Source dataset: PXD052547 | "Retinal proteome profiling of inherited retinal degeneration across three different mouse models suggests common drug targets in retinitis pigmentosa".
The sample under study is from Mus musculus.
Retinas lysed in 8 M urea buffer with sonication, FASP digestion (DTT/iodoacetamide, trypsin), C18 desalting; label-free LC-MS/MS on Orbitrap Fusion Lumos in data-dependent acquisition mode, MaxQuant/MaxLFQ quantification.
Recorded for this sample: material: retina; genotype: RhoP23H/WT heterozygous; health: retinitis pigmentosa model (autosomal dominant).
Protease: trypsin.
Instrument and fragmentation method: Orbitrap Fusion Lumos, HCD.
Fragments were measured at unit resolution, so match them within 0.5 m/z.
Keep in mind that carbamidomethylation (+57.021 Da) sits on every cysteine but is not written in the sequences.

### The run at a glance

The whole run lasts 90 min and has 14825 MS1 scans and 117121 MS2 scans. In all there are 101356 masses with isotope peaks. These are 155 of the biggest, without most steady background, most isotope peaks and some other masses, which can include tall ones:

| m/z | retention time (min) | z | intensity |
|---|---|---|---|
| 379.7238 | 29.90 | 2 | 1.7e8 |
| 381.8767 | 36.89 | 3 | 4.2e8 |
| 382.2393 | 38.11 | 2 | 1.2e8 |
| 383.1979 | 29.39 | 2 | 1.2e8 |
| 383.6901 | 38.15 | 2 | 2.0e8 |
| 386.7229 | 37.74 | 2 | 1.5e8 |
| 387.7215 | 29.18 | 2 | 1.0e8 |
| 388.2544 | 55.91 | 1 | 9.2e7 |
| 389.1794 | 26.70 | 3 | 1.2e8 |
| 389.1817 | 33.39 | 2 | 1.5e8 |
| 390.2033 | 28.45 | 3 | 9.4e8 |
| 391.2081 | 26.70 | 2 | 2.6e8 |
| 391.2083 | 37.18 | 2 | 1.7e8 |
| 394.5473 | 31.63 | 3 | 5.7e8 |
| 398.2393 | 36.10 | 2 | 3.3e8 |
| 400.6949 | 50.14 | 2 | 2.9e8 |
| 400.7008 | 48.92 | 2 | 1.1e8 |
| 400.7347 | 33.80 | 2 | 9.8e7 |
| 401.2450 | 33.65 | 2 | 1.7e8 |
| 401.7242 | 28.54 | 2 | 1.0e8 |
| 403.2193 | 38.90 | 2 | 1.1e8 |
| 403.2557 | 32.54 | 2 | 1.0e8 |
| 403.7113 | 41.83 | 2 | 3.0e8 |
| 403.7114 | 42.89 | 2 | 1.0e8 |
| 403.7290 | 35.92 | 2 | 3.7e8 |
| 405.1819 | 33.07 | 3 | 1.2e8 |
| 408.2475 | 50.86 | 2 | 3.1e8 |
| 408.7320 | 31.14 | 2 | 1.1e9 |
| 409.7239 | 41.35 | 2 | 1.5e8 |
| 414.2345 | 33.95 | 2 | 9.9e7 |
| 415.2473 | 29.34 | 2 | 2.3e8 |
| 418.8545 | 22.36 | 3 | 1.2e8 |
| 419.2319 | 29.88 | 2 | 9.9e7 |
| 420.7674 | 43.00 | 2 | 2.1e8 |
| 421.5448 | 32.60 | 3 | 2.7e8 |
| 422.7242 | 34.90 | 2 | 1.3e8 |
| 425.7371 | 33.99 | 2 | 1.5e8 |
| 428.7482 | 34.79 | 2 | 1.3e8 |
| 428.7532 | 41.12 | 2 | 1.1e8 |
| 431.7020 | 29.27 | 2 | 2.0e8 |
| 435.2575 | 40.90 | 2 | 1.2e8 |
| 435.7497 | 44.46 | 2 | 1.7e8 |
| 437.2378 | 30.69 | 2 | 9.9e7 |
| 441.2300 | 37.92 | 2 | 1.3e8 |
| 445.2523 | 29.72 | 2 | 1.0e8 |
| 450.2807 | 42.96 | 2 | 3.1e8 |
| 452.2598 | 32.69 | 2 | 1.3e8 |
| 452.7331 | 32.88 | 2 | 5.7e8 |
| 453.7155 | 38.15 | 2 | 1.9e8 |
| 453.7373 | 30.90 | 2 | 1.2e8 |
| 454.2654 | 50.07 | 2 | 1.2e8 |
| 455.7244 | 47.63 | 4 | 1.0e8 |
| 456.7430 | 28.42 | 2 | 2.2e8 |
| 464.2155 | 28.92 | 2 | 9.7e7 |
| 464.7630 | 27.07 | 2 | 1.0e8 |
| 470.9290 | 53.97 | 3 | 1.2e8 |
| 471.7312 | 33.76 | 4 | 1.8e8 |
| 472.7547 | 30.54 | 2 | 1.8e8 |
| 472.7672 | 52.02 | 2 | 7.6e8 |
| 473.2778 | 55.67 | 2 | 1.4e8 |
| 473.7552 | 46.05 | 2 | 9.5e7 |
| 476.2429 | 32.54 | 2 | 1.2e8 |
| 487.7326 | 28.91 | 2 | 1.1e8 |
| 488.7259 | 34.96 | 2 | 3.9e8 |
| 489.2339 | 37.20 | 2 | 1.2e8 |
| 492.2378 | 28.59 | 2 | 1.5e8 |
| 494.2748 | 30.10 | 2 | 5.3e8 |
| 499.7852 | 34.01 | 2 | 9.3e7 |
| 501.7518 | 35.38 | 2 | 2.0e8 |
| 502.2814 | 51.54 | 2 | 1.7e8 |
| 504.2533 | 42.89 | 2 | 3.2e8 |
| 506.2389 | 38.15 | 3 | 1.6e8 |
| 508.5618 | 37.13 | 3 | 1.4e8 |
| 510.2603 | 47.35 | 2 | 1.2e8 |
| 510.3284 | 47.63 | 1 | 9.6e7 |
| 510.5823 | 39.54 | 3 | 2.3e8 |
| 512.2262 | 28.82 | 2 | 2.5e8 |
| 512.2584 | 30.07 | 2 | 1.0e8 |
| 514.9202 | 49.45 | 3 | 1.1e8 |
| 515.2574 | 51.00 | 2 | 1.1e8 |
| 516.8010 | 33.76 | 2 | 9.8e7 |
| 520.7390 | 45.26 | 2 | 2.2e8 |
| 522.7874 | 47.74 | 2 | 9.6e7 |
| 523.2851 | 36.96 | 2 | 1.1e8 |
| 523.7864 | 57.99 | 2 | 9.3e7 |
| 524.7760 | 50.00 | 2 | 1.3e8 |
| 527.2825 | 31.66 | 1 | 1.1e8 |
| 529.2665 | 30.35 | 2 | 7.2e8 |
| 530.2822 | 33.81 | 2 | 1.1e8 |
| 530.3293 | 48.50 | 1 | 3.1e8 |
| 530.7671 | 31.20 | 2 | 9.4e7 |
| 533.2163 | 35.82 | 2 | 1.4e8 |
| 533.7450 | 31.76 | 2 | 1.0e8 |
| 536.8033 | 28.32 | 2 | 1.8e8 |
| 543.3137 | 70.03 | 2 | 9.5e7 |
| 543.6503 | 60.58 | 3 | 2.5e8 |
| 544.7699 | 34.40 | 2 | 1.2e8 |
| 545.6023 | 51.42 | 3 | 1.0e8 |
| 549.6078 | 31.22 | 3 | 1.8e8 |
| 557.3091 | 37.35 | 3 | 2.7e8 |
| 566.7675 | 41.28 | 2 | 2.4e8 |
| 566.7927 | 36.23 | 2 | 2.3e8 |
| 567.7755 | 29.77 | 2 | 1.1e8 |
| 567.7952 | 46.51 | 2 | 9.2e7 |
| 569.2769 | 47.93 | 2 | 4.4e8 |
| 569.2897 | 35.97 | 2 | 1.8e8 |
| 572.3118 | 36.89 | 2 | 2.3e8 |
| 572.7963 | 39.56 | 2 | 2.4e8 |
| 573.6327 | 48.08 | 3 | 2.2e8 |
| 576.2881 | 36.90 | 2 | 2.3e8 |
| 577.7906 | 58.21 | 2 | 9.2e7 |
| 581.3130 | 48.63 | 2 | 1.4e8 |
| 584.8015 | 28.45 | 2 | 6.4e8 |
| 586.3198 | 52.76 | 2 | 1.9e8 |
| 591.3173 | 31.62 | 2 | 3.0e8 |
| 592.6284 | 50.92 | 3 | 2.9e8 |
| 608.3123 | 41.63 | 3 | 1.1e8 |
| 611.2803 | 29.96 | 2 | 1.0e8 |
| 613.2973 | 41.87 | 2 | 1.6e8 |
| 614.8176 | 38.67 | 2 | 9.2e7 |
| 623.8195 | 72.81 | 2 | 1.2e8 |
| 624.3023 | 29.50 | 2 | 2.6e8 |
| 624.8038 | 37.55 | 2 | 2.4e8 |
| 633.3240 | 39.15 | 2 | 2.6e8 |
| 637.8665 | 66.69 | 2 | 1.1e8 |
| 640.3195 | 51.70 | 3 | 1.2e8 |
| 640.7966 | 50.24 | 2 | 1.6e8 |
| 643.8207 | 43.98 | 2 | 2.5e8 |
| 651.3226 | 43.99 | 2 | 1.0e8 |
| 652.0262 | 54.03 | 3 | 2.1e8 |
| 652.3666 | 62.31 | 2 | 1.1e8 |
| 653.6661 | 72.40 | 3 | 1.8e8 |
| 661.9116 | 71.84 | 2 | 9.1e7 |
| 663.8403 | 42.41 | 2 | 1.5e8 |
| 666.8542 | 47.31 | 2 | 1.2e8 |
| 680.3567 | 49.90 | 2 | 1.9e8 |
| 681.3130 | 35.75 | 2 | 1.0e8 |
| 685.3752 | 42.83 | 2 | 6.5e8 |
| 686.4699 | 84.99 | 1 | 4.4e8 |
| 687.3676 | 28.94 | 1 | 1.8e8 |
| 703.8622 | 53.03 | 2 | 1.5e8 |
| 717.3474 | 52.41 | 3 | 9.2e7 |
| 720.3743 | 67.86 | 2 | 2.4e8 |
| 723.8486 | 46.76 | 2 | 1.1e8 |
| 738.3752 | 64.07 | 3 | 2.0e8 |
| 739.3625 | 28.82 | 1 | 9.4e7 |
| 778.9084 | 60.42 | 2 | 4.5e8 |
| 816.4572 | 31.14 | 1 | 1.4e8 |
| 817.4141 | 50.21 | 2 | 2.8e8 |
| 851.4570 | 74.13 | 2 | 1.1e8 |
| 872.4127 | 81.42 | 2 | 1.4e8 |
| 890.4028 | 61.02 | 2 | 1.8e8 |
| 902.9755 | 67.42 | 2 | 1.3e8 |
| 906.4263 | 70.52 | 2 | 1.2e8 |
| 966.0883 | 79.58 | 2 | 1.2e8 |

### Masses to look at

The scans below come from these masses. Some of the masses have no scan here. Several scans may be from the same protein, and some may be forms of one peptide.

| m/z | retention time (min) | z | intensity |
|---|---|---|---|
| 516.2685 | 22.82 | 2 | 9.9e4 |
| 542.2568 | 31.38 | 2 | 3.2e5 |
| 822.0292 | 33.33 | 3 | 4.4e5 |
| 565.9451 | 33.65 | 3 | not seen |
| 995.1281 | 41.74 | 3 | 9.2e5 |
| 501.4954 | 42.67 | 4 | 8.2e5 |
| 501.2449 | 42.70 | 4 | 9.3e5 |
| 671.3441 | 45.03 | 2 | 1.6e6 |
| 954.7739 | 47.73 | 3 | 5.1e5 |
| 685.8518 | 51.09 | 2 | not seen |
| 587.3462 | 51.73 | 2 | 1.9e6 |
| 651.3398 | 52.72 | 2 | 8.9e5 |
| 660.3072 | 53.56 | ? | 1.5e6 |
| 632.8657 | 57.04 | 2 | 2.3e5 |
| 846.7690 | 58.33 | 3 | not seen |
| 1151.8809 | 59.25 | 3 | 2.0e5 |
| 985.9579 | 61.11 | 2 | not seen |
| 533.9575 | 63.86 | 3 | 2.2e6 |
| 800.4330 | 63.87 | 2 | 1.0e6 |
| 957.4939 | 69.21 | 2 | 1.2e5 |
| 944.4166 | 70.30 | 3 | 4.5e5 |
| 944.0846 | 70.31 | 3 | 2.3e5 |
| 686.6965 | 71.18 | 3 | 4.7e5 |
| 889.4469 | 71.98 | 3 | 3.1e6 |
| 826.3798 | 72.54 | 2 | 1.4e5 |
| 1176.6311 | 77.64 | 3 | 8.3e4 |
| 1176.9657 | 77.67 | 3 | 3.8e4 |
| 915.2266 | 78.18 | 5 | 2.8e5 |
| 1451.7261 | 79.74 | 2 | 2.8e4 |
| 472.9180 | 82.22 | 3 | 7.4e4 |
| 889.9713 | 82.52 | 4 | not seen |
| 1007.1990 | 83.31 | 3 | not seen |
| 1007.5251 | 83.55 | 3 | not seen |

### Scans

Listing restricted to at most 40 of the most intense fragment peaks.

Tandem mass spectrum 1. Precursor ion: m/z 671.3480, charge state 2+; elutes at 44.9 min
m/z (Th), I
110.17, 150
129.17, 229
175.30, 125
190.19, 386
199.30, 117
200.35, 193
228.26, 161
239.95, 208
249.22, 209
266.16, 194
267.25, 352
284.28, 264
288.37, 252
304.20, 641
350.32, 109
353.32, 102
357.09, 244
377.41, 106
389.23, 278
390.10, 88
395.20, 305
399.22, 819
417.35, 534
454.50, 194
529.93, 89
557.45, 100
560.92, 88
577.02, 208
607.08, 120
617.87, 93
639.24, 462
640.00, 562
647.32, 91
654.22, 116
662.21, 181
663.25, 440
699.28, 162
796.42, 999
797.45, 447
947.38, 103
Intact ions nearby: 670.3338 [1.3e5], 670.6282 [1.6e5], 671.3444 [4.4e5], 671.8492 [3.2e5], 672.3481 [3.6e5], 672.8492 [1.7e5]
Peptide matches: {"[+42.0106]-M[+15.9949]NLEPPKGEIR": "firm"}
Marked peaks: 175.30 [y1], 190.19 [b1], 288.37 [y2], 304.20 [b2], 350.32 [y6++], 389.23 [a3], 399.22 [b3-H2O or y7++], 417.35 [y3 or b3], 454.50 [y8-H2O++ or b8-H2O++], 577.02 [y10++], 663.25 [p-NH3++], 699.28 [y6], 796.42 [y7], 797.45 [y7 13C]

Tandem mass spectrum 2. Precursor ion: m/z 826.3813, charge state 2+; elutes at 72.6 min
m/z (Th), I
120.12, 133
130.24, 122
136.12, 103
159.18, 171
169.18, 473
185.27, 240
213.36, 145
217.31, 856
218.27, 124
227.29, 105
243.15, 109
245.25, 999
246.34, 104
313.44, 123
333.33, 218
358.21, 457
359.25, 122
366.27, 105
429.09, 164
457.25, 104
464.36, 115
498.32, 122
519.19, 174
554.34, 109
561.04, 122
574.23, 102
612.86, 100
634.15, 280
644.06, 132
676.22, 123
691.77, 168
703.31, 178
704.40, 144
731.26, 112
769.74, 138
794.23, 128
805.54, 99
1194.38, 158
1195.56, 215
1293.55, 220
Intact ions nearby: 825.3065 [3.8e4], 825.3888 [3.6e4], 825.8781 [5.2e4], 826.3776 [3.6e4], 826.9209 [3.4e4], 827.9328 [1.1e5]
Peptide matches: {"IMLVDDSNEDWWK isolated at M+1": "firm"}
Marked peaks: 159.18 [W immonium], 217.31 [a2], 227.29 [b2-H2O], 245.25 [b2], 333.33 [y2], 358.21 [b3], 359.25 [b3 13C], 457.25 [b4], 519.19 [y3], 554.34 [b5-H2O], 634.15 [y4], 1194.38 [y9], 1293.55 [y10]

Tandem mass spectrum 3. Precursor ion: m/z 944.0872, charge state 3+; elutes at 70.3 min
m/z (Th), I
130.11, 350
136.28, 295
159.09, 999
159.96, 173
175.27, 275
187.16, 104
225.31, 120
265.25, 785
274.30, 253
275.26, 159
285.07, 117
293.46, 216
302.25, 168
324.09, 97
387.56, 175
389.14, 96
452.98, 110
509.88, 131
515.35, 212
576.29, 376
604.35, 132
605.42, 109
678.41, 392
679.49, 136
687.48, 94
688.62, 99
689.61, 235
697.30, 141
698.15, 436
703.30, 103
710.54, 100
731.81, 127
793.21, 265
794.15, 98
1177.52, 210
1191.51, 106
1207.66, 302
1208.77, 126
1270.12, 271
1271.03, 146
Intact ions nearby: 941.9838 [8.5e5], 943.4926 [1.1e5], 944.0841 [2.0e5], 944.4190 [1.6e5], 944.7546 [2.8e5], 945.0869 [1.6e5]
Peptide matches: {"EYWDYESHVVEWGNQDDYQLVR": "good"}
Marked peaks: 136.28 [Y immonium], 159.09 [W immonium], 175.27 [y1], 265.25 [a2], 274.30 [y2], 387.56 [y3], 515.35 [y4], 604.35 [y10++], 678.41 [y5], 679.49 [y5 13C], 688.62 [y11-H2O++], 697.30 [y11++], 710.54 [b11-H2O++], 1191.51 [b9-H2O], 1207.66 [y10], 1208.77 [y10 13C]

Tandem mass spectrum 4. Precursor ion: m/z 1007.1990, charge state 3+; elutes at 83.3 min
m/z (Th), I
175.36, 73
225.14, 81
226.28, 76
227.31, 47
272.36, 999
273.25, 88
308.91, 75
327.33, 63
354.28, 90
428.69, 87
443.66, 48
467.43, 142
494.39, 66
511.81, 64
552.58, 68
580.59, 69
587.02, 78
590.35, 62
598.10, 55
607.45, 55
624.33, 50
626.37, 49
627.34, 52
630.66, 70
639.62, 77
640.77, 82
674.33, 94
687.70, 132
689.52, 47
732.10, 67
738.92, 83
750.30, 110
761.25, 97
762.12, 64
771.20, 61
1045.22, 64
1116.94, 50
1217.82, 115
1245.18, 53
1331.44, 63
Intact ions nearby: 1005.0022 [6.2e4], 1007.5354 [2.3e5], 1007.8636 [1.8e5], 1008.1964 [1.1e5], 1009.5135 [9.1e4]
Peptide matches: {"SHEILGISDPQTLAQVLTAGVQSSLSDPR": "firm"}
Marked peaks: 175.36 [y1], 225.14 [b2], 272.36 [y2], 354.28 [b3], 467.43 [b4], 580.59 [b5], 674.33 [y6], 687.70 [b13-H2O++], 732.10 [b14++], 750.30 [b7], 761.25 [y7], 1217.82 [y12]

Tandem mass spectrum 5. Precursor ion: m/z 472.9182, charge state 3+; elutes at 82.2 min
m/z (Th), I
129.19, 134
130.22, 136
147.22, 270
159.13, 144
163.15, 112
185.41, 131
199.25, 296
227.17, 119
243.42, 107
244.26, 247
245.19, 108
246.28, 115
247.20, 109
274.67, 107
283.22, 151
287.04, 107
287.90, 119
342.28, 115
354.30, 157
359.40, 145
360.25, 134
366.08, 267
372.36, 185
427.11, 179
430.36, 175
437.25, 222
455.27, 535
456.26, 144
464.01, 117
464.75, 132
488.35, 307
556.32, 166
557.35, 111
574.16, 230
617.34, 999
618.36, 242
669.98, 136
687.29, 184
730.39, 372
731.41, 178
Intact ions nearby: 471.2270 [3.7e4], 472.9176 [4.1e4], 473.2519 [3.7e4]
Peptide matches: {"NEWGSLLEELVK": "firm"}
Marked peaks: 129.19 [y1-H2O], 147.22 [y1], 159.13 [W immonium], 227.17 [b2-NH3], 244.26 [b2 or b4++], 246.28 [y2], 342.28 [y3-NH3], 359.40 [y3], 366.08 [y6++], 430.36 [b3], 488.35 [y4], 556.32 [b5-H2O], 574.16 [b5], 617.34 [y5], 618.36 [y5 13C], 687.29 [b6], 730.39 [y6], 731.41 [y6 13C]

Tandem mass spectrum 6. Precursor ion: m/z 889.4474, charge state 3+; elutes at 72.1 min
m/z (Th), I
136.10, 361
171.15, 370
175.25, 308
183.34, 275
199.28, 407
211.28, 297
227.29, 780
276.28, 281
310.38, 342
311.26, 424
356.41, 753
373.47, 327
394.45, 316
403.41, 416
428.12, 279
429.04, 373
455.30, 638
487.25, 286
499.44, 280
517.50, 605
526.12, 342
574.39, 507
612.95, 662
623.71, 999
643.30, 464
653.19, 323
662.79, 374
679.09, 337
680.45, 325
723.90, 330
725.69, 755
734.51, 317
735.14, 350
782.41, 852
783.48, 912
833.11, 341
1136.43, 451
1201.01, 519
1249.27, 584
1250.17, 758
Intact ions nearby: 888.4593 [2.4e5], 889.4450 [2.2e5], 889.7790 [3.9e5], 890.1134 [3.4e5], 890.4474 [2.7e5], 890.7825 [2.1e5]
Peptide matches: {"HN[+0.9840]PGGPSSAMPLVLSYFQGPEAGPVR": "tentative", "HNPGGPSSAMPLVLSYFQGPEAGPVR isolated at M+1": "speculative"}
Deamidation and a 13C precursor both add about 1 Da.
Marked peaks (best match): 136.10 [Y immonium], 175.25 [y1], 428.12 [y4], 499.44 [y5], 574.39 [b12++], 623.71 [b13++], 680.45 [b14++], 723.90 [b15++], 735.14 [b8], 782.41 [y8]

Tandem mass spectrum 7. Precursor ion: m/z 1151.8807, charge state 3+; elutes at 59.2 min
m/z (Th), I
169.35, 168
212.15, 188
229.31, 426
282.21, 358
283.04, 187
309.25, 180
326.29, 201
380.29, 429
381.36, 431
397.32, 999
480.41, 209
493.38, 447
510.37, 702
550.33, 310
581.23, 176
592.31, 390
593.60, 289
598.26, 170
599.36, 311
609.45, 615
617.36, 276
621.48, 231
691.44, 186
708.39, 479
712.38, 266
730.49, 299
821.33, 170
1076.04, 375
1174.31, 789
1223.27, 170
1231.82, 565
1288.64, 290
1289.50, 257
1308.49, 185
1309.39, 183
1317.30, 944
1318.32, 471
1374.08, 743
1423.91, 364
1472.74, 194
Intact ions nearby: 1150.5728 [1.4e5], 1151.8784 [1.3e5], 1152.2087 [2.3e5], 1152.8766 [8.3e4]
Peptide matches: {"NNPAIVVIGNN[+0.9840]GQINYDHQNDGATQALASCQR": "tentative", "NNPAIVVIGNNGQINYDHQN[+0.9840]DGATQALASCQR": "speculative", "NNPAIVVIGNNGQIN[+0.9840]YDHQNDGATQALASCQR": "speculative", "NNPAIVVIGNNGQINYDHQNDGATQ[+0.9840]ALASCQR": "speculative"}
The site of the modification is ambiguous.
Marked peaks (best match): 212.15 [b2-NH3], 229.31 [b2], 309.25 [b3-NH3], 326.29 [b3], 380.29 [b4-NH3], 397.32 [b4], 493.38 [b5-NH3], 510.37 [b5], 550.33 [y4], 609.45 [b6], 621.48 [y5], 691.44 [b7-NH3], 708.39 [b7], 1076.04 [y30+++], 1174.31 [y21++], 1231.82 [y22++], 1288.64 [y23++], 1317.30 [y24++], 1374.08 [y25++], 1472.74 [y27++]

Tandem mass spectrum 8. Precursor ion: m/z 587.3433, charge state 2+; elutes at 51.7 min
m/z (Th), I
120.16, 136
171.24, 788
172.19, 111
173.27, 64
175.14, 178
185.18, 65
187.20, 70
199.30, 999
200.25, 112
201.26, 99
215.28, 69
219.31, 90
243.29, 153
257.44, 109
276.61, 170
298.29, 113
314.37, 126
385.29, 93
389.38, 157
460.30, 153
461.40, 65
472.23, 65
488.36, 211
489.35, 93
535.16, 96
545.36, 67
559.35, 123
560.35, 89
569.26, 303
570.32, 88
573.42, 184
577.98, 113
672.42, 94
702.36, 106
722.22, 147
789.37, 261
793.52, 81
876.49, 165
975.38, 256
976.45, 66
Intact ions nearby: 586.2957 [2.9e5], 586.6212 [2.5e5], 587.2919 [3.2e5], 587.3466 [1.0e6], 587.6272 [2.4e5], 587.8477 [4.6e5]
Peptide matches: {"VVVSSELALTR": "firm"}
Marked peaks: 171.24 [a2], 175.14 [y1], 199.30 [b2], 298.29 [b3], 385.29 [b4], 389.38 [y3], 460.30 [y4], 461.40 [y4 13C], 472.23 [b5], 488.36 [y9++], 573.42 [y5], 702.36 [y6], 789.37 [y7], 876.49 [y8], 975.38 [y9], 976.45 [y9 13C]

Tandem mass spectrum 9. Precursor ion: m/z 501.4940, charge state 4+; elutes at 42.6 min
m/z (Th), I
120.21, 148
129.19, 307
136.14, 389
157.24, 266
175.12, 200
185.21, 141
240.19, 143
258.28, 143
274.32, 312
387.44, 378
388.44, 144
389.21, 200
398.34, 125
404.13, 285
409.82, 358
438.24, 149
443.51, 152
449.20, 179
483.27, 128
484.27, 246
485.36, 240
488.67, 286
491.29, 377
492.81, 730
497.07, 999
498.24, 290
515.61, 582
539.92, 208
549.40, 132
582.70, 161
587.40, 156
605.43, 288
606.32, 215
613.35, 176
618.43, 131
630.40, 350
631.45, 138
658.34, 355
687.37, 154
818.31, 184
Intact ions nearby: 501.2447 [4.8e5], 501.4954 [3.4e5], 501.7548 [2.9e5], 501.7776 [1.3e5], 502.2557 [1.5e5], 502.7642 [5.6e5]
Peptide matches: {"KEPFFHGHDNYDQLVR isolated at M+1": "fair", "KEPFFHGHDN[+0.9840]YDQLVR": "speculative"}
Deamidation and a 13C precursor both add about 1 Da.
Marked peaks (best match): 120.21 [F immonium], 136.14 [Y immonium], 157.24 [y1-H2O], 175.12 [y1], 240.19 [b2-H2O], 258.28 [b2], 274.32 [y2], 387.44 [y3], 404.13 [b10+++], 484.27 [b4-H2O], 497.07 [p-H2O++++], 515.61 [y4], 582.70 [y14+++], 605.43 [b10++], 613.35 [y5-NH3], 630.40 [y5]

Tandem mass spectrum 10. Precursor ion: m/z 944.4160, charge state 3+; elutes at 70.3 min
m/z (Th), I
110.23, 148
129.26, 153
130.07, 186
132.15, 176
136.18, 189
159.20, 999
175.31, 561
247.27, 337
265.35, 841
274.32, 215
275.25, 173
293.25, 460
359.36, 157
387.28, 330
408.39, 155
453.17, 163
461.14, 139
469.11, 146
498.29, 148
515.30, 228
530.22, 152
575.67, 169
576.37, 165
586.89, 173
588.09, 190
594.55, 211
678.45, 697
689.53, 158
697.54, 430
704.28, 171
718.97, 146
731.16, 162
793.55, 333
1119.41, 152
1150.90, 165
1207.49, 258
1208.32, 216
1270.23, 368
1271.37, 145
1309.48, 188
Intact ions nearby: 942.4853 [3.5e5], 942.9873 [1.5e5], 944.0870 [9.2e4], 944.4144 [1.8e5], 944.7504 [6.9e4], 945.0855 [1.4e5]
Peptide matches: {"EYWDYESHVVEWGNQDDYQLVR isolated at M+1": "speculative", "EYWDYESHVVEWGN[+0.9840]QDDYQLVR": "speculative"}
Deamidation and a 13C precursor both add about 1 Da.
Marked peaks (best match): 110.23 [H immonium], 136.18 [Y immonium], 159.20 [W immonium], 175.31 [y1], 265.35 [a2], 274.32 [y2], 293.25 [b2], 387.28 [y3], 498.29 [y4-NH3], 515.30 [y4], 594.55 [b4], 678.45 [y5], 697.54 [y11++], 793.55 [y6], 1119.41 [y18++], 1150.90 [y9], 1207.49 [y10], 1208.32 [y10 13C]

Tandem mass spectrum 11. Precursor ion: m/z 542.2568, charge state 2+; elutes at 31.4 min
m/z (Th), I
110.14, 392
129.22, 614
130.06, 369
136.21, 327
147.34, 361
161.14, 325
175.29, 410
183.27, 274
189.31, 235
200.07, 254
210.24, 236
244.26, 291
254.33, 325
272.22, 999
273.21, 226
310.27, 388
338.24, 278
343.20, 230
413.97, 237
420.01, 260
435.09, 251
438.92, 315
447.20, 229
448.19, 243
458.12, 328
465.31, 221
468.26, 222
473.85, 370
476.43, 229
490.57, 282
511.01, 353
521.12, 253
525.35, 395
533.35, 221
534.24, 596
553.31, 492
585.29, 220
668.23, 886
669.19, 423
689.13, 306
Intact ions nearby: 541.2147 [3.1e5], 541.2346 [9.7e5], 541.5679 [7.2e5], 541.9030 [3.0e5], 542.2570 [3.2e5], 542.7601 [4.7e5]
Peptide matches: {"TSNIDNTYR": "firm"}
Marked peaks: 136.21 [Y immonium], 161.14 [a2], 175.29 [y1], 189.31 [b2], 338.24 [y2], 448.19 [y7++], 533.35 [p-H2O++], 553.31 [y4], 668.23 [y5], 669.19 [y5 13C]

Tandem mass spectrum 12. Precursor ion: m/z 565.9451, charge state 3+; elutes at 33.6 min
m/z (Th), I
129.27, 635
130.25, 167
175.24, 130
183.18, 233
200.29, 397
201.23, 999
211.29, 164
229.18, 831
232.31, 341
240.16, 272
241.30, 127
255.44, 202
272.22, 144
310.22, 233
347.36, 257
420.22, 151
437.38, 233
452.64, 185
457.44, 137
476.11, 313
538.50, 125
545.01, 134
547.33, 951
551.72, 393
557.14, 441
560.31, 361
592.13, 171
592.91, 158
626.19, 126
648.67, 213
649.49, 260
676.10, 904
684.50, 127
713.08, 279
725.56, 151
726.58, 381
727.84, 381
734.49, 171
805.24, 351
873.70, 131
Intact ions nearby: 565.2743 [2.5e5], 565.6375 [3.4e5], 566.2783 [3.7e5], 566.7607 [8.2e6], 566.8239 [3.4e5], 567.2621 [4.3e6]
Peptide matches: no reliable match

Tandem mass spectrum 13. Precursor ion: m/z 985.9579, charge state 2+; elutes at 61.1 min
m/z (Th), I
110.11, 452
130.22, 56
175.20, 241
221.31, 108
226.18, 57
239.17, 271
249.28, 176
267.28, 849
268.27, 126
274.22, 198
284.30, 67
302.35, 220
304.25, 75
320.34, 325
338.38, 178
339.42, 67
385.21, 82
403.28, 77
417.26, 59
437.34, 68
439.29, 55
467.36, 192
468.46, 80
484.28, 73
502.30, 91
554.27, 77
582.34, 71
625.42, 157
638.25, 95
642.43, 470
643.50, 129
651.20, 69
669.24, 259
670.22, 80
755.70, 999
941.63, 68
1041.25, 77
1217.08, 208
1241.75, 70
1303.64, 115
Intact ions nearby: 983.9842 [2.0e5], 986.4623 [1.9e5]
Peptide matches: {"HEAESDFDVADLPQLER": "firm"}
Marked peaks: 175.20 [y1], 239.17 [a2], 249.28 [b2-H2O], 267.28 [b2], 304.25 [y2], 320.34 [b3-H2O], 338.38 [b3], 417.26 [y3], 439.29 [a4], 467.36 [b4], 468.46 [b4 13C], 554.27 [b5], 625.42 [y5-NH3], 642.43 [y5], 643.50 [y5 13C], 651.20 [b6-H2O], 669.24 [b6], 670.22 [b6 13C], 755.70 [y6], 941.63 [y8]

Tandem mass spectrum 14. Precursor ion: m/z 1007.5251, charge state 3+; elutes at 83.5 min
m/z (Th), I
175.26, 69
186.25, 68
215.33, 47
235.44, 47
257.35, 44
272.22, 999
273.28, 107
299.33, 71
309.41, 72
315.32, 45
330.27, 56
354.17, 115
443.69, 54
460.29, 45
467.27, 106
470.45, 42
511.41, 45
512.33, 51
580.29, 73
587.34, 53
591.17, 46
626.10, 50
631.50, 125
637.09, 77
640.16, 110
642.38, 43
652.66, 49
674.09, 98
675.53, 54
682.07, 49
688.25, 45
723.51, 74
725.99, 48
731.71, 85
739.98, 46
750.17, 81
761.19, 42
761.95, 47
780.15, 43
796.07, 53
Peptide matches: {"SHEILGISDPQTLAQVLTAGVQSSLSDPR isolated at M+1": "tentative", "SHEILGISDPQTLAQVLTAGVQ[+0.9840]SSLSDPR": "speculative", "SHEILGISDPQTLAQ[+0.9840]VLTAGVQSSLSDPR": "speculative", "SHEILGISDPQ[+0.9840]TLAQVLTAGVQSSLSDPR": "speculative"}
Marked peaks (best match): 175.26 [y1], 272.22 [y2], 354.17 [b3], 467.27 [b4], 580.29 [b5], 587.34 [y5], 640.16 [b12++], 731.71 [b14++], 796.07 [b15++]

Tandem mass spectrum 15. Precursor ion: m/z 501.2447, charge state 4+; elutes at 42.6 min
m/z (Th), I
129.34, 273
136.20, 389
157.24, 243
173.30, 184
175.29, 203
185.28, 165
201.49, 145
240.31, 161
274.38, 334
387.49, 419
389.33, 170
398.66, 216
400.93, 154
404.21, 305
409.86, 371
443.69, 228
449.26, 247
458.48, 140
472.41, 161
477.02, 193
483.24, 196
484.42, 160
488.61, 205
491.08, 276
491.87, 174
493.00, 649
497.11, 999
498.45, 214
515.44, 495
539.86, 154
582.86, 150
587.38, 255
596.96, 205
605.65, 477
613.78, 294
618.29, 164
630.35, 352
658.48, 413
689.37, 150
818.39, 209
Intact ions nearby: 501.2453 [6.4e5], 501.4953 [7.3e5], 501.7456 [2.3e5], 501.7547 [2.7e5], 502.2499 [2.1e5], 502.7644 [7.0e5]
Peptide matches: {"KEPFFHGHDNYDQLVR": "firm"}
Marked peaks: 136.20 [Y immonium], 157.24 [y1-H2O], 175.29 [y1], 240.31 [b2-H2O], 274.38 [y2], 387.49 [y3], 404.21 [b10+++], 491.08 [b8++], 497.11 [p-H2O++++], 498.45 [y4-NH3], 515.44 [y4], 605.65 [b10++], 630.35 [y5]

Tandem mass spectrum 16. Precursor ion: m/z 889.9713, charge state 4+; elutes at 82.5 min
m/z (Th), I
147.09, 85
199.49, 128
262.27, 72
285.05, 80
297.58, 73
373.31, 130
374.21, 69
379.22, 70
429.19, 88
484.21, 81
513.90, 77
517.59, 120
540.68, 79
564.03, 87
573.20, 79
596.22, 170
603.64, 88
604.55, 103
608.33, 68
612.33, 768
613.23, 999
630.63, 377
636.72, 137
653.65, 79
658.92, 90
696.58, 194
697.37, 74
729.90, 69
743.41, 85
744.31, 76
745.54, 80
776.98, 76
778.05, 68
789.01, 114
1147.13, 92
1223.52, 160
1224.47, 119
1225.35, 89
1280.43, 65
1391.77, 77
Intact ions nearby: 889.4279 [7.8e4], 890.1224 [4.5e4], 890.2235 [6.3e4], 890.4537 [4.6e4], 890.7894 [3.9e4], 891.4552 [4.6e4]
Peptide matches: {"ASNPFLPSGAPPTGPSVTNPFQPAPPATLTLNQLR isolated at M+1": "tentative"}
Marked peaks: 517.59 [b5], 564.03 [y10++], 612.33 [y11++ or b6-H2O], 630.63 [b6], 696.58 [y13++ or b15++]

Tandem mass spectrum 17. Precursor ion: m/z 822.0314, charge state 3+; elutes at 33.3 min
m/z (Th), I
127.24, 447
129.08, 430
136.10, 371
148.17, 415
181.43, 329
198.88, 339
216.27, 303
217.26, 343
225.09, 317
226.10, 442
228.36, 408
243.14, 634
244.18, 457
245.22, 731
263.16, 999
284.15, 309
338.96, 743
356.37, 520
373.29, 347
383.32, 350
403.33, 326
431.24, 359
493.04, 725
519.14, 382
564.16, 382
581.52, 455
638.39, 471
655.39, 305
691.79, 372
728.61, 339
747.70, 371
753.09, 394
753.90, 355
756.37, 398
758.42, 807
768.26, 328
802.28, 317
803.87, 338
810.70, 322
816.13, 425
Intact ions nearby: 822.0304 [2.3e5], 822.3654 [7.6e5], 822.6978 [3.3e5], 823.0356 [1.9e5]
Peptide matches: unassigned

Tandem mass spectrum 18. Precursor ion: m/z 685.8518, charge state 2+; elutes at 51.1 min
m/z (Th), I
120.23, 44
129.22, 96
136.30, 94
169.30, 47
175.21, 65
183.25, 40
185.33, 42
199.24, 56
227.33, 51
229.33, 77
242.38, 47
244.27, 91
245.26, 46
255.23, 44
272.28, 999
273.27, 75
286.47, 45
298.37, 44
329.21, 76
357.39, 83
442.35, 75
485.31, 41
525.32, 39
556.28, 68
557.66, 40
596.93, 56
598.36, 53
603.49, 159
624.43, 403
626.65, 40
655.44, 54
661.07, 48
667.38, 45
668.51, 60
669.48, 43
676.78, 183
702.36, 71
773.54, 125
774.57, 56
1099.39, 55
Peptide matches: {"LN[+0.9840]AGLQAVSEDPR": "firm"}
Marked peaks: 175.21 [y1], 229.33 [b2], 255.23 [y2-NH3], 272.28 [y2 or a3], 329.21 [a4], 357.39 [b4], 598.36 [b6], 603.49 [y5], 676.78 [p-H2O++], 702.36 [y6], 773.54 [y7], 774.57 [y7 13C]

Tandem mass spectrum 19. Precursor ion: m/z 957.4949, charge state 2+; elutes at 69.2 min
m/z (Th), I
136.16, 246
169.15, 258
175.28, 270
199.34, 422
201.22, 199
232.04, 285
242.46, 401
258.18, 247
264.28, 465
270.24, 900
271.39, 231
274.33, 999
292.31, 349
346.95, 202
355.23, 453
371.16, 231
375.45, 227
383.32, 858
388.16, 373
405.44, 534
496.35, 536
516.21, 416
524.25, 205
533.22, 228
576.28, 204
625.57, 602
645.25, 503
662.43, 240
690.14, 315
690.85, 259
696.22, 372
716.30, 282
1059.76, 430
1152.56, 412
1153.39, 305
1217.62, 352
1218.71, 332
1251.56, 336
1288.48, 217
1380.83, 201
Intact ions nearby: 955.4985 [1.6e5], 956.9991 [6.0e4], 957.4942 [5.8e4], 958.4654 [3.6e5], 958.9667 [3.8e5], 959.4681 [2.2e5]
Peptide matches: {"TPAILEASAGAIQNLCAGR isolated at M+1": "good"}
Marked peaks: 175.28 [y1], 199.34 [b2], 232.04 [y2], 242.46 [a3], 270.24 [b3], 383.32 [b4], 496.35 [b5], 576.28 [y5], 625.57 [b6], 645.25 [y13++], 690.14 [y6], 1059.76 [y10], 1217.62 [y12], 1218.71 [y12 13C], 1288.48 [y13]

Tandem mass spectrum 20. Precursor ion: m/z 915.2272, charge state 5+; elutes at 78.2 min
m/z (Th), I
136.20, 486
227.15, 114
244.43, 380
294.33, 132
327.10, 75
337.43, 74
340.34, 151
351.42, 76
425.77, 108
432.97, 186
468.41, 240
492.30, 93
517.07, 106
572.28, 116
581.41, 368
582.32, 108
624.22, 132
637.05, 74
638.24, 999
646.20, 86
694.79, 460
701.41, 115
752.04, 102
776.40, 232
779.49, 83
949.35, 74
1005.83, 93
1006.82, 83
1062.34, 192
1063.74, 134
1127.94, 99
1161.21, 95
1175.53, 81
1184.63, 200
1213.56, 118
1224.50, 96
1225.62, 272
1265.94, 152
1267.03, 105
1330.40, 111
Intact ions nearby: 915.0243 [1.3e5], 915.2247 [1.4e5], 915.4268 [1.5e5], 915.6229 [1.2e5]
Peptide matches: {"RHPYFYAPELLYYAEQYNEILTQCCAEADKESCLTPK isolated at M+1": "fair", "RHPYFYAPELLYYAEQYN[+0.9840]EILTQCCAEADKESCLTPK": "speculative"}
Marked peaks (best match): 136.20 [Y immonium], 227.15 [y2-NH3], 244.43 [y2], 294.33 [b2], 327.10 [y3-H2O], 351.42 [b5++], 432.97 [b6++], 468.41 [b7++], 517.07 [b8++], 581.41 [b9++], 638.24 [b10++], 694.79 [b11++], 701.41 [b5], 752.04 [y19+++], 1062.34 [y26+++ or y18++], 1224.50 [b19++], 1265.94 [y21++]

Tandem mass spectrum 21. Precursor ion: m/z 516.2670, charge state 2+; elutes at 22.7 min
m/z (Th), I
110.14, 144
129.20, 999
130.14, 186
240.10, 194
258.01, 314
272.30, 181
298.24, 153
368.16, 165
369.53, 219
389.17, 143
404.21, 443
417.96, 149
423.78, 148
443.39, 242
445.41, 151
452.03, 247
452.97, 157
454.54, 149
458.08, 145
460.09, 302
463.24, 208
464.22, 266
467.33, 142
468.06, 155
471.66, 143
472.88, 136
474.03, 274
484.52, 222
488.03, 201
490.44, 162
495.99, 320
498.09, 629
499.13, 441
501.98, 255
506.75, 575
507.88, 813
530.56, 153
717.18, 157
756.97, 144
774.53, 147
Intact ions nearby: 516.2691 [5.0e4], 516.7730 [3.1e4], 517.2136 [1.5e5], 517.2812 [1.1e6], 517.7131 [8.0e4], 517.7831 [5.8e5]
Peptide matches: {"KWQEANQK": "firm"}
Marked peaks: 389.17 [y3], 452.03 [y7++], 460.09 [y4], 717.18 [y6]

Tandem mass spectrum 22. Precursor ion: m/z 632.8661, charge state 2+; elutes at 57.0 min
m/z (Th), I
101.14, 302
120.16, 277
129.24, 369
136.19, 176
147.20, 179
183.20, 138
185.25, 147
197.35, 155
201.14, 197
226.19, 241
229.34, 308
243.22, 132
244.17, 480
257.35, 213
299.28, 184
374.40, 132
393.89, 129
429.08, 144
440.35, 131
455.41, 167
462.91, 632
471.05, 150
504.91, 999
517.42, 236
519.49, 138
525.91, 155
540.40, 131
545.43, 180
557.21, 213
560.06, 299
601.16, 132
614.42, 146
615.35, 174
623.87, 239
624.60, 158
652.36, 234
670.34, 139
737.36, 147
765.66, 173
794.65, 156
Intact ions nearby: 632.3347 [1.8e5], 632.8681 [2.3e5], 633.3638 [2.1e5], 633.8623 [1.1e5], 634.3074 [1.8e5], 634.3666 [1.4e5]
Peptide matches: {"GAQPQILEAIPK": "firm"}
Marked peaks: 101.14 [a2], 129.24 [b2 or y1-H2O], 147.20 [y1], 226.19 [y2-H2O], 229.34 [a3], 244.17 [y2], 257.35 [b3], 504.91 [y9++], 540.40 [y5-NH3], 557.21 [y5], 623.87 [p-H2O++], 670.34 [y6]

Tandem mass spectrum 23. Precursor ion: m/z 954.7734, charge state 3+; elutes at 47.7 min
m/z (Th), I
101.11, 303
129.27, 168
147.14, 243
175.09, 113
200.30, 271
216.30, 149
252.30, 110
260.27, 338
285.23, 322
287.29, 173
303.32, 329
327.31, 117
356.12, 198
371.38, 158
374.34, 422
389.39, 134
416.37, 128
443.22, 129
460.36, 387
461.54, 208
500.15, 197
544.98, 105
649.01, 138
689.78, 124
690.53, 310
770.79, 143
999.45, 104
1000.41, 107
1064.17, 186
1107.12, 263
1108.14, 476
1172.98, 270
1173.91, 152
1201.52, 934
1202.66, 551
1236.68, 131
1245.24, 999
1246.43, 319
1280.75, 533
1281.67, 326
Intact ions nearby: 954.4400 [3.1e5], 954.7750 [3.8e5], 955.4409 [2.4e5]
Peptide matches: {"SSQASGMSEQ[+0.9840]ASATCPPRDPEQVAELK": "fair", "SSQASGMSEQASATCPPRDPEQ[+0.9840]VAELK": "speculative", "SSQASGMSEQASATCPPRDPEQVAELK isolated at M+1": "speculative"}
Marked peaks (best match): 129.27 [y1-H2O], 147.14 [y1], 175.09 [b2], 260.27 [y2], 285.23 [b3-H2O], 303.32 [b3], 356.12 [b4-H2O], 371.38 [y3-H2O], 374.34 [b4], 389.39 [y3], 443.22 [b5-H2O or y4-NH3], 460.36 [y4], 500.15 [b6-H2O], 999.45 [y18++], 1064.17 [y19++], 1172.98 [y21++], 1201.52 [y22++], 1245.24 [y23++], 1280.75 [y24++]

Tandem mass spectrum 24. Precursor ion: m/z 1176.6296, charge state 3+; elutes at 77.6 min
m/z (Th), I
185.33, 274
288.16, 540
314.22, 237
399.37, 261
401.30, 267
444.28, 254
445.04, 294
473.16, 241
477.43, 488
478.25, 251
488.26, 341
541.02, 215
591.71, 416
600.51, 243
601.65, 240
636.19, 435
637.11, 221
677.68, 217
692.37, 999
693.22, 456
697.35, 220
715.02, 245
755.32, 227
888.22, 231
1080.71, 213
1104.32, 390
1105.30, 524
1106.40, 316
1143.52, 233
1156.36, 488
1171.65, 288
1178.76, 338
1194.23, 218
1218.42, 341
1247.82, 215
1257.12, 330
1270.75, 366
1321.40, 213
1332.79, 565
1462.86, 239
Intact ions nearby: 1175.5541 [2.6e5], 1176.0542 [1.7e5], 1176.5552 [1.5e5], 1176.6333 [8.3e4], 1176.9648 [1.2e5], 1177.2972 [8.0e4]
Peptide matches: {"SEAIAKPVTSNTAVLTTGLDLLDLSEPVSQTQTK": "good"}
Marked peaks: 288.16 [b3], 401.30 [b4], 444.28 [a5], 445.04 [y8++], 477.43 [y4], 541.02 [b11-H2O++], 600.51 [b6 or b12++], 636.19 [b13++], 692.37 [y6], 693.22 [y6 13C], 697.35 [b7], 1156.36 [b23++], 1171.65 [a12], 1270.75 [b13], 1332.79 [y12]

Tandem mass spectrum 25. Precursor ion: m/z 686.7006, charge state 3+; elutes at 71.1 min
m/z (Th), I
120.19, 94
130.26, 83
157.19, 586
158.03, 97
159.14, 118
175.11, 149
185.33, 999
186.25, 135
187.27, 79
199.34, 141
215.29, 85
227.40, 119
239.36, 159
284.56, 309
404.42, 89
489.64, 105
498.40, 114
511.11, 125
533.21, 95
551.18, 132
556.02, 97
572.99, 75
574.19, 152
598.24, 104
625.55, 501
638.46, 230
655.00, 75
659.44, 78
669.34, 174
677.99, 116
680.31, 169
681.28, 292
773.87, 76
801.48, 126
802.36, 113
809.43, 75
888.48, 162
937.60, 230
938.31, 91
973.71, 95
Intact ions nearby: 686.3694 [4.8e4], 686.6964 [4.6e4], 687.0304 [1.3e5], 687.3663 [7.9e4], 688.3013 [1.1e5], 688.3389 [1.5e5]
Peptide matches: {"LAVGN[+0.9840]GLRPAIWEEFTQR": "fair", "LAVGNGLR[+0.9840]PAIWEEFTQR": "speculative"}
The site of the modification is ambiguous.
Marked peaks (best match): 120.19 [F immonium], 157.19 [a2 or y1-H2O], 159.14 [W immonium], 175.11 [y1], 185.33 [b2], 404.42 [y3], 498.40 [y7++], 533.21 [y4-H2O], 551.18 [y4], 625.55 [b12++ or y16+++], 680.31 [y5], 773.87 [y12++], 809.43 [y6], 937.60 [y16++]

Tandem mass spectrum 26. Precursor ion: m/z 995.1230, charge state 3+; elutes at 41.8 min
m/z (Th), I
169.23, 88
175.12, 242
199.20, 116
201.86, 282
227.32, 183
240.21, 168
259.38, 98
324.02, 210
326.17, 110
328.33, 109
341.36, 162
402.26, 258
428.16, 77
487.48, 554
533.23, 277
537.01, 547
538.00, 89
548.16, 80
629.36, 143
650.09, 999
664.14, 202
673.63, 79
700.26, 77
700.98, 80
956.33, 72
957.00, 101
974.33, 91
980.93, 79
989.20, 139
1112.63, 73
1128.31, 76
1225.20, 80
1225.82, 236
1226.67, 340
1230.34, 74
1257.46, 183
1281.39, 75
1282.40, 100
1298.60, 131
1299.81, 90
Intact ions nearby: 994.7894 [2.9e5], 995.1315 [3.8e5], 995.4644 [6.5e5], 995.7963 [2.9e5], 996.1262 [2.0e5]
Peptide matches: {"DSSSRPETGPNESPAATPEVPTEEDARR isolated at M+1": "speculative"}
Marked peaks: 175.12 [y1], 201.86 [y3++], 259.38 [y4++], 402.26 [y3], 487.48 [y8++], 533.23 [b5], 537.01 [y9++], 629.36 [b12++ or y5-NH3], 650.09 [y11++], 700.26 [y12++], 1112.63 [y21++], 1128.31 [b11], 1225.82 [y23++], 1257.46 [b12], 1282.40 [b25-H2O++ or b25-NH3++], 1298.60 [y11]

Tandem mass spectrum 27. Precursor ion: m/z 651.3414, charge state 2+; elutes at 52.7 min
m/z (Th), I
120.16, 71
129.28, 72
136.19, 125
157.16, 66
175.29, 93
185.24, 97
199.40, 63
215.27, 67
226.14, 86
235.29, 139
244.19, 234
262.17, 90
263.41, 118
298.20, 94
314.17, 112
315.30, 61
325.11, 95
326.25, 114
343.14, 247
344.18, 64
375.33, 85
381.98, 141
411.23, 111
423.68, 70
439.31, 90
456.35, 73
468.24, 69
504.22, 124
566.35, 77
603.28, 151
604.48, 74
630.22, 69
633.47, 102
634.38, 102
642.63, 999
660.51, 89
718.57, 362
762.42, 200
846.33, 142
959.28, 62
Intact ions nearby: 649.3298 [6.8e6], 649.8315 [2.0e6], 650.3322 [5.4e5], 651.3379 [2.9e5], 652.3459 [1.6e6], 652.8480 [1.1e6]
Peptide matches: {"QDVIQDVEISR": "firm"}
Marked peaks: 157.16 [y1-H2O], 175.29 [y1], 226.14 [b2-H2O], 244.19 [b2], 262.17 [y2], 325.11 [b3-H2O], 326.25 [b3-NH3], 343.14 [b3], 375.33 [y3], 423.68 [y7++], 439.31 [b4-NH3], 456.35 [b4], 504.22 [y4], 566.35 [b5-H2O], 603.28 [y5], 604.48 [y5 13C], 642.63 [p-H2O++], 718.57 [y6], 846.33 [y7]

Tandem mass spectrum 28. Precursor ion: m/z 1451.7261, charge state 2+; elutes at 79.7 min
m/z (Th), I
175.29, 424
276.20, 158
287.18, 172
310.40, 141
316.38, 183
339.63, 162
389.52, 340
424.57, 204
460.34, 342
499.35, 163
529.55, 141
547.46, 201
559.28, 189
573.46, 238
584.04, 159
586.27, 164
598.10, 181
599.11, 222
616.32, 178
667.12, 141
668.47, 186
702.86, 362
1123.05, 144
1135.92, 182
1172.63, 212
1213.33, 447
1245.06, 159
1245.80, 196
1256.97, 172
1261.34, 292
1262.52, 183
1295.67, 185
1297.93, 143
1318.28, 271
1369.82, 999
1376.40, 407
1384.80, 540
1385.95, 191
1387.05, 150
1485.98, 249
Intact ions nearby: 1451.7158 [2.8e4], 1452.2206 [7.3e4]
Relative to scan 8, the neutral mass is about 1728.77 Da heavier. Recurring here: that scan's y1, y3, y4 and y5.
Peptide matches: {"SVGAEDGSSWEGVGVTPNVVVSSELALTR": "good"}
Marked peaks: 175.29 [y1], 276.20 [y2], 287.18 [a4], 389.52 [y3], 460.34 [y4], 559.28 [b6], 573.46 [y5], 598.10 [b7-H2O], 616.32 [b7], 1172.63 [y23++], 1261.34 [b13], 1262.52 [b13 13C], 1384.80 [y13], 1385.95 [y13 13C], 1485.98 [y14]

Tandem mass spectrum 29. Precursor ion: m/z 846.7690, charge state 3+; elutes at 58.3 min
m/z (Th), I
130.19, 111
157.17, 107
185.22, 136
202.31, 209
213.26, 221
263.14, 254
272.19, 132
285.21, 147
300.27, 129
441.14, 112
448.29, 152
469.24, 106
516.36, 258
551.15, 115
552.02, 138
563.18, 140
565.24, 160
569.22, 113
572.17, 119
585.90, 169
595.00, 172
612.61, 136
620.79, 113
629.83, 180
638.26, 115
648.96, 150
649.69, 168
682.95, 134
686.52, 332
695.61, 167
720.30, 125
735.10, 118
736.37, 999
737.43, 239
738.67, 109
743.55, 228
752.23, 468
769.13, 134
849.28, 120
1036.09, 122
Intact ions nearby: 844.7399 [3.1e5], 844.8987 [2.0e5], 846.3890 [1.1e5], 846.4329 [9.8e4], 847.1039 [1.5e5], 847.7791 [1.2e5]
Peptide matches: {"VLFRPSDATNSSNLDALSSNTSLK isolated at M+1": "good"}
Marked peaks: 130.19 [y1-NH3], 185.22 [a2], 213.26 [b2], 448.29 [y4], 516.36 [b4], 595.00 [b11++], 638.26 [b12++], 686.52 [b13-H2O++], 695.61 [b13++], 736.37 [y7], 737.43 [y7 13C], 752.23 [b14++], 849.28 [y8]

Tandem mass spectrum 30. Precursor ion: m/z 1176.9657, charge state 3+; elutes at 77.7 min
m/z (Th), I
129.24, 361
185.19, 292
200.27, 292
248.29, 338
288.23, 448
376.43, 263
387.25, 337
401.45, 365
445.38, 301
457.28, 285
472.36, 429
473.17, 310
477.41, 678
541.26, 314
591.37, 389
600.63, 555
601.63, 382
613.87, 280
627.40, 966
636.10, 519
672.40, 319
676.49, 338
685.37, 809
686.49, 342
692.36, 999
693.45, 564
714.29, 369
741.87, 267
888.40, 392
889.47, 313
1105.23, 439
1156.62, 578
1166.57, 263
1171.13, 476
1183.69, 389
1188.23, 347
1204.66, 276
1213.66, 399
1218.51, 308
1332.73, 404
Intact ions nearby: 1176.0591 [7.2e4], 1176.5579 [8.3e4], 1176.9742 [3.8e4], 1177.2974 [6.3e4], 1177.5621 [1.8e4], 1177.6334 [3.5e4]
Peptide matches: {"SEAIAKPVTSNTAVLTTGLDLLDLSEPVSQTQTK isolated at M+1": "fair", "SEAIAKPVTSNTAVLTTGLDLLDLSEPVSQ[+0.9840]TQTK": "speculative"}
Marked peaks (best match): 129.24 [y1-H2O], 248.29 [y2], 288.23 [b3], 376.43 [y3], 401.45 [b4], 472.36 [b5], 477.41 [y4], 636.10 [b13++], 692.36 [y6], 693.45 [y6 13C], 741.87 [b15++], 1332.73 [y12]

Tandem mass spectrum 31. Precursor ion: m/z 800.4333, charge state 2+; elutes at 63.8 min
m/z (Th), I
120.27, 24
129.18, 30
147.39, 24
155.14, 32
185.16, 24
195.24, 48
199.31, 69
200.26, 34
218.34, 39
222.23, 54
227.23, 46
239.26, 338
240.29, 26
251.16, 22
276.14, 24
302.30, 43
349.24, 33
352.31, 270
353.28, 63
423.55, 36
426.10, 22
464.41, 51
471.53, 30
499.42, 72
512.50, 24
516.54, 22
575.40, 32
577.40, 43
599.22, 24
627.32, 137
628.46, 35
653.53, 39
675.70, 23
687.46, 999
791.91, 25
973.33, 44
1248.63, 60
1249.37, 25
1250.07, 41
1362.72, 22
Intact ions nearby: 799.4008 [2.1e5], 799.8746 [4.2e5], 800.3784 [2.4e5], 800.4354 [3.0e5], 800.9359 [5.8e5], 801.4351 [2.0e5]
Peptide matches: {"THLFQPSLVLDMAK": "firm"}
Marked peaks: 120.27 [F immonium], 129.18 [y1-H2O], 147.39 [y1], 218.34 [y2], 239.26 [b2], 349.24 [y3], 352.31 [b3], 353.28 [b3 13C], 464.41 [y4], 471.53 [a4], 499.42 [b4], 577.40 [y5], 627.32 [b5], 628.46 [b5 13C], 1248.63 [y11]

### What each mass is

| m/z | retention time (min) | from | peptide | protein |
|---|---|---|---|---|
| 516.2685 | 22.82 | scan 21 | KWQEANQK | Mad1l1 |
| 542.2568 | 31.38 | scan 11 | TSNIDNTYR | Trmt5 |
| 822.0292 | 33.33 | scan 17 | no label | - |
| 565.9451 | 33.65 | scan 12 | no label | - |
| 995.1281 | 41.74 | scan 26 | DSSSRPETGPNESPAATPEVPTEEDARR isolated at M+1 (only a guess) | Rbp3, if the peptide is right |
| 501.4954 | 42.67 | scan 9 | KEPFFHGHDNYDQLVR isolated at M+1 (uncertain) | Csnk2a1 |
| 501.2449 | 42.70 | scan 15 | KEPFFHGHDNYDQLVR | Csnk2a1 |
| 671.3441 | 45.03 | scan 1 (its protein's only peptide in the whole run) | [+42.0106]-M[+15.9949]NLEPPKGEIR | Pde6g (rests on one peptide) |
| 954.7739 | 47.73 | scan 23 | SSQASGMSEQ[+0.9840]ASATCPPRDPEQVAELK (modification uncertain) | Uso1 |
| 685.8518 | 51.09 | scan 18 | LN[+0.9840]AGLQAVSEDPR | Rbp3 |
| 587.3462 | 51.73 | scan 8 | VVVSSELALTR | Rbp3 |
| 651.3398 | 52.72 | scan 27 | QDVIQDVEISR | Madd |
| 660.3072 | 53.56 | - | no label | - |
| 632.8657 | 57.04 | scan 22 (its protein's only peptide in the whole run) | GAQPQILEAIPK | Erich5 (rests on one peptide) |
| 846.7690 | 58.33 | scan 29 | VLFRPSDATNSSNLDALSSNTSLK isolated at M+1 | Mmgt1 |
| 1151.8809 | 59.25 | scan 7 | NNPAIVVIGNN[+0.9840]GQINYDHQNDGATQALASCQR (only a guess) | Lman1, if the peptide is right |
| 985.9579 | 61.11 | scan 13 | HEAESDFDVADLPQLER | Rgs9bp |
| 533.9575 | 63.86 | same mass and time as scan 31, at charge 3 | THLFQPSLVLDMAK | Rbp3 |
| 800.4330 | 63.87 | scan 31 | THLFQPSLVLDMAK | Rbp3 |
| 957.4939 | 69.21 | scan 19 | TPAILEASAGAIQNLCAGR isolated at M+1 | Ctnnd1 |
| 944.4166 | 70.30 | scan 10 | EYWDYESHVVEWGNQDDYQLVR isolated at M+1 (only a guess) | Csnk2a1, if the peptide is right |
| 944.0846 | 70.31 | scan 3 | EYWDYESHVVEWGNQDDYQLVR | Csnk2a1 |
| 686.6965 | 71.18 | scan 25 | LAVGN[+0.9840]GLRPAIWEEFTQR (site uncertain) | Slc27a1 |
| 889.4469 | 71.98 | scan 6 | HN[+0.9840]PGGPSSAMPLVLSYFQGPEAGPVR (uncertain) | Rbp3, if the peptide is right |
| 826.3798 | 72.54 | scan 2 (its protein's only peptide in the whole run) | IMLVDDSNEDWWK isolated at M+1 | Stac2 (rests on one peptide) |
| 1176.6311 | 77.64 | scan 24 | SEAIAKPVTSNTAVLTTGLDLLDLSEPVSQTQTK | a variant or close relative of Pex5l |
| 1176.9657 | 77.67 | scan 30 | SEAIAKPVTSNTAVLTTGLDLLDLSEPVSQTQTK isolated at M+1 (modification uncertain) | a variant or close relative of Pex5l |
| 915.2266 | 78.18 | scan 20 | RHPYFYAPELLYYAEQYNEILTQCCAEADKESCLTPK isolated at M+1 (modification uncertain) | Alb |
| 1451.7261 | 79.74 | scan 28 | SVGAEDGSSWEGVGVTPNVVVSSELALTR | Rbp3 |
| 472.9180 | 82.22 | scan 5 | NEWGSLLEELVK | Pfkl |
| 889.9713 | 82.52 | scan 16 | ASNPFLPSGAPPTGPSVTNPFQPAPPATLTLNQLR isolated at M+1 (uncertain) | Epn1, if the peptide is right |
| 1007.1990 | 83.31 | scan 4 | SHEILGISDPQTLAQVLTAGVQSSLSDPR | Rbp3 |
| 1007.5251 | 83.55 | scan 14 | SHEILGISDPQTLAQVLTAGVQSSLSDPR isolated at M+1 (modification uncertain) | Rbp3 |

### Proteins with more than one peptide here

- Scans 3, 9 and 15: 2 peptides of Casein kinase II subunit alpha (Csnk2a1, Q60737). These scans cover residues 22-43 and 229-244 of its 391 residues. Scan 10 may belong here too.
- Scans 4, 8, 14, 18, 28 and 31: 5 peptides of Retinol-binding protein 3 (Rbp3, P49194). These scans cover residues 20-33, 58-86, 372-384 and 1195-1223 of its 1234 residues. Scans 6 and 26 may belong here too.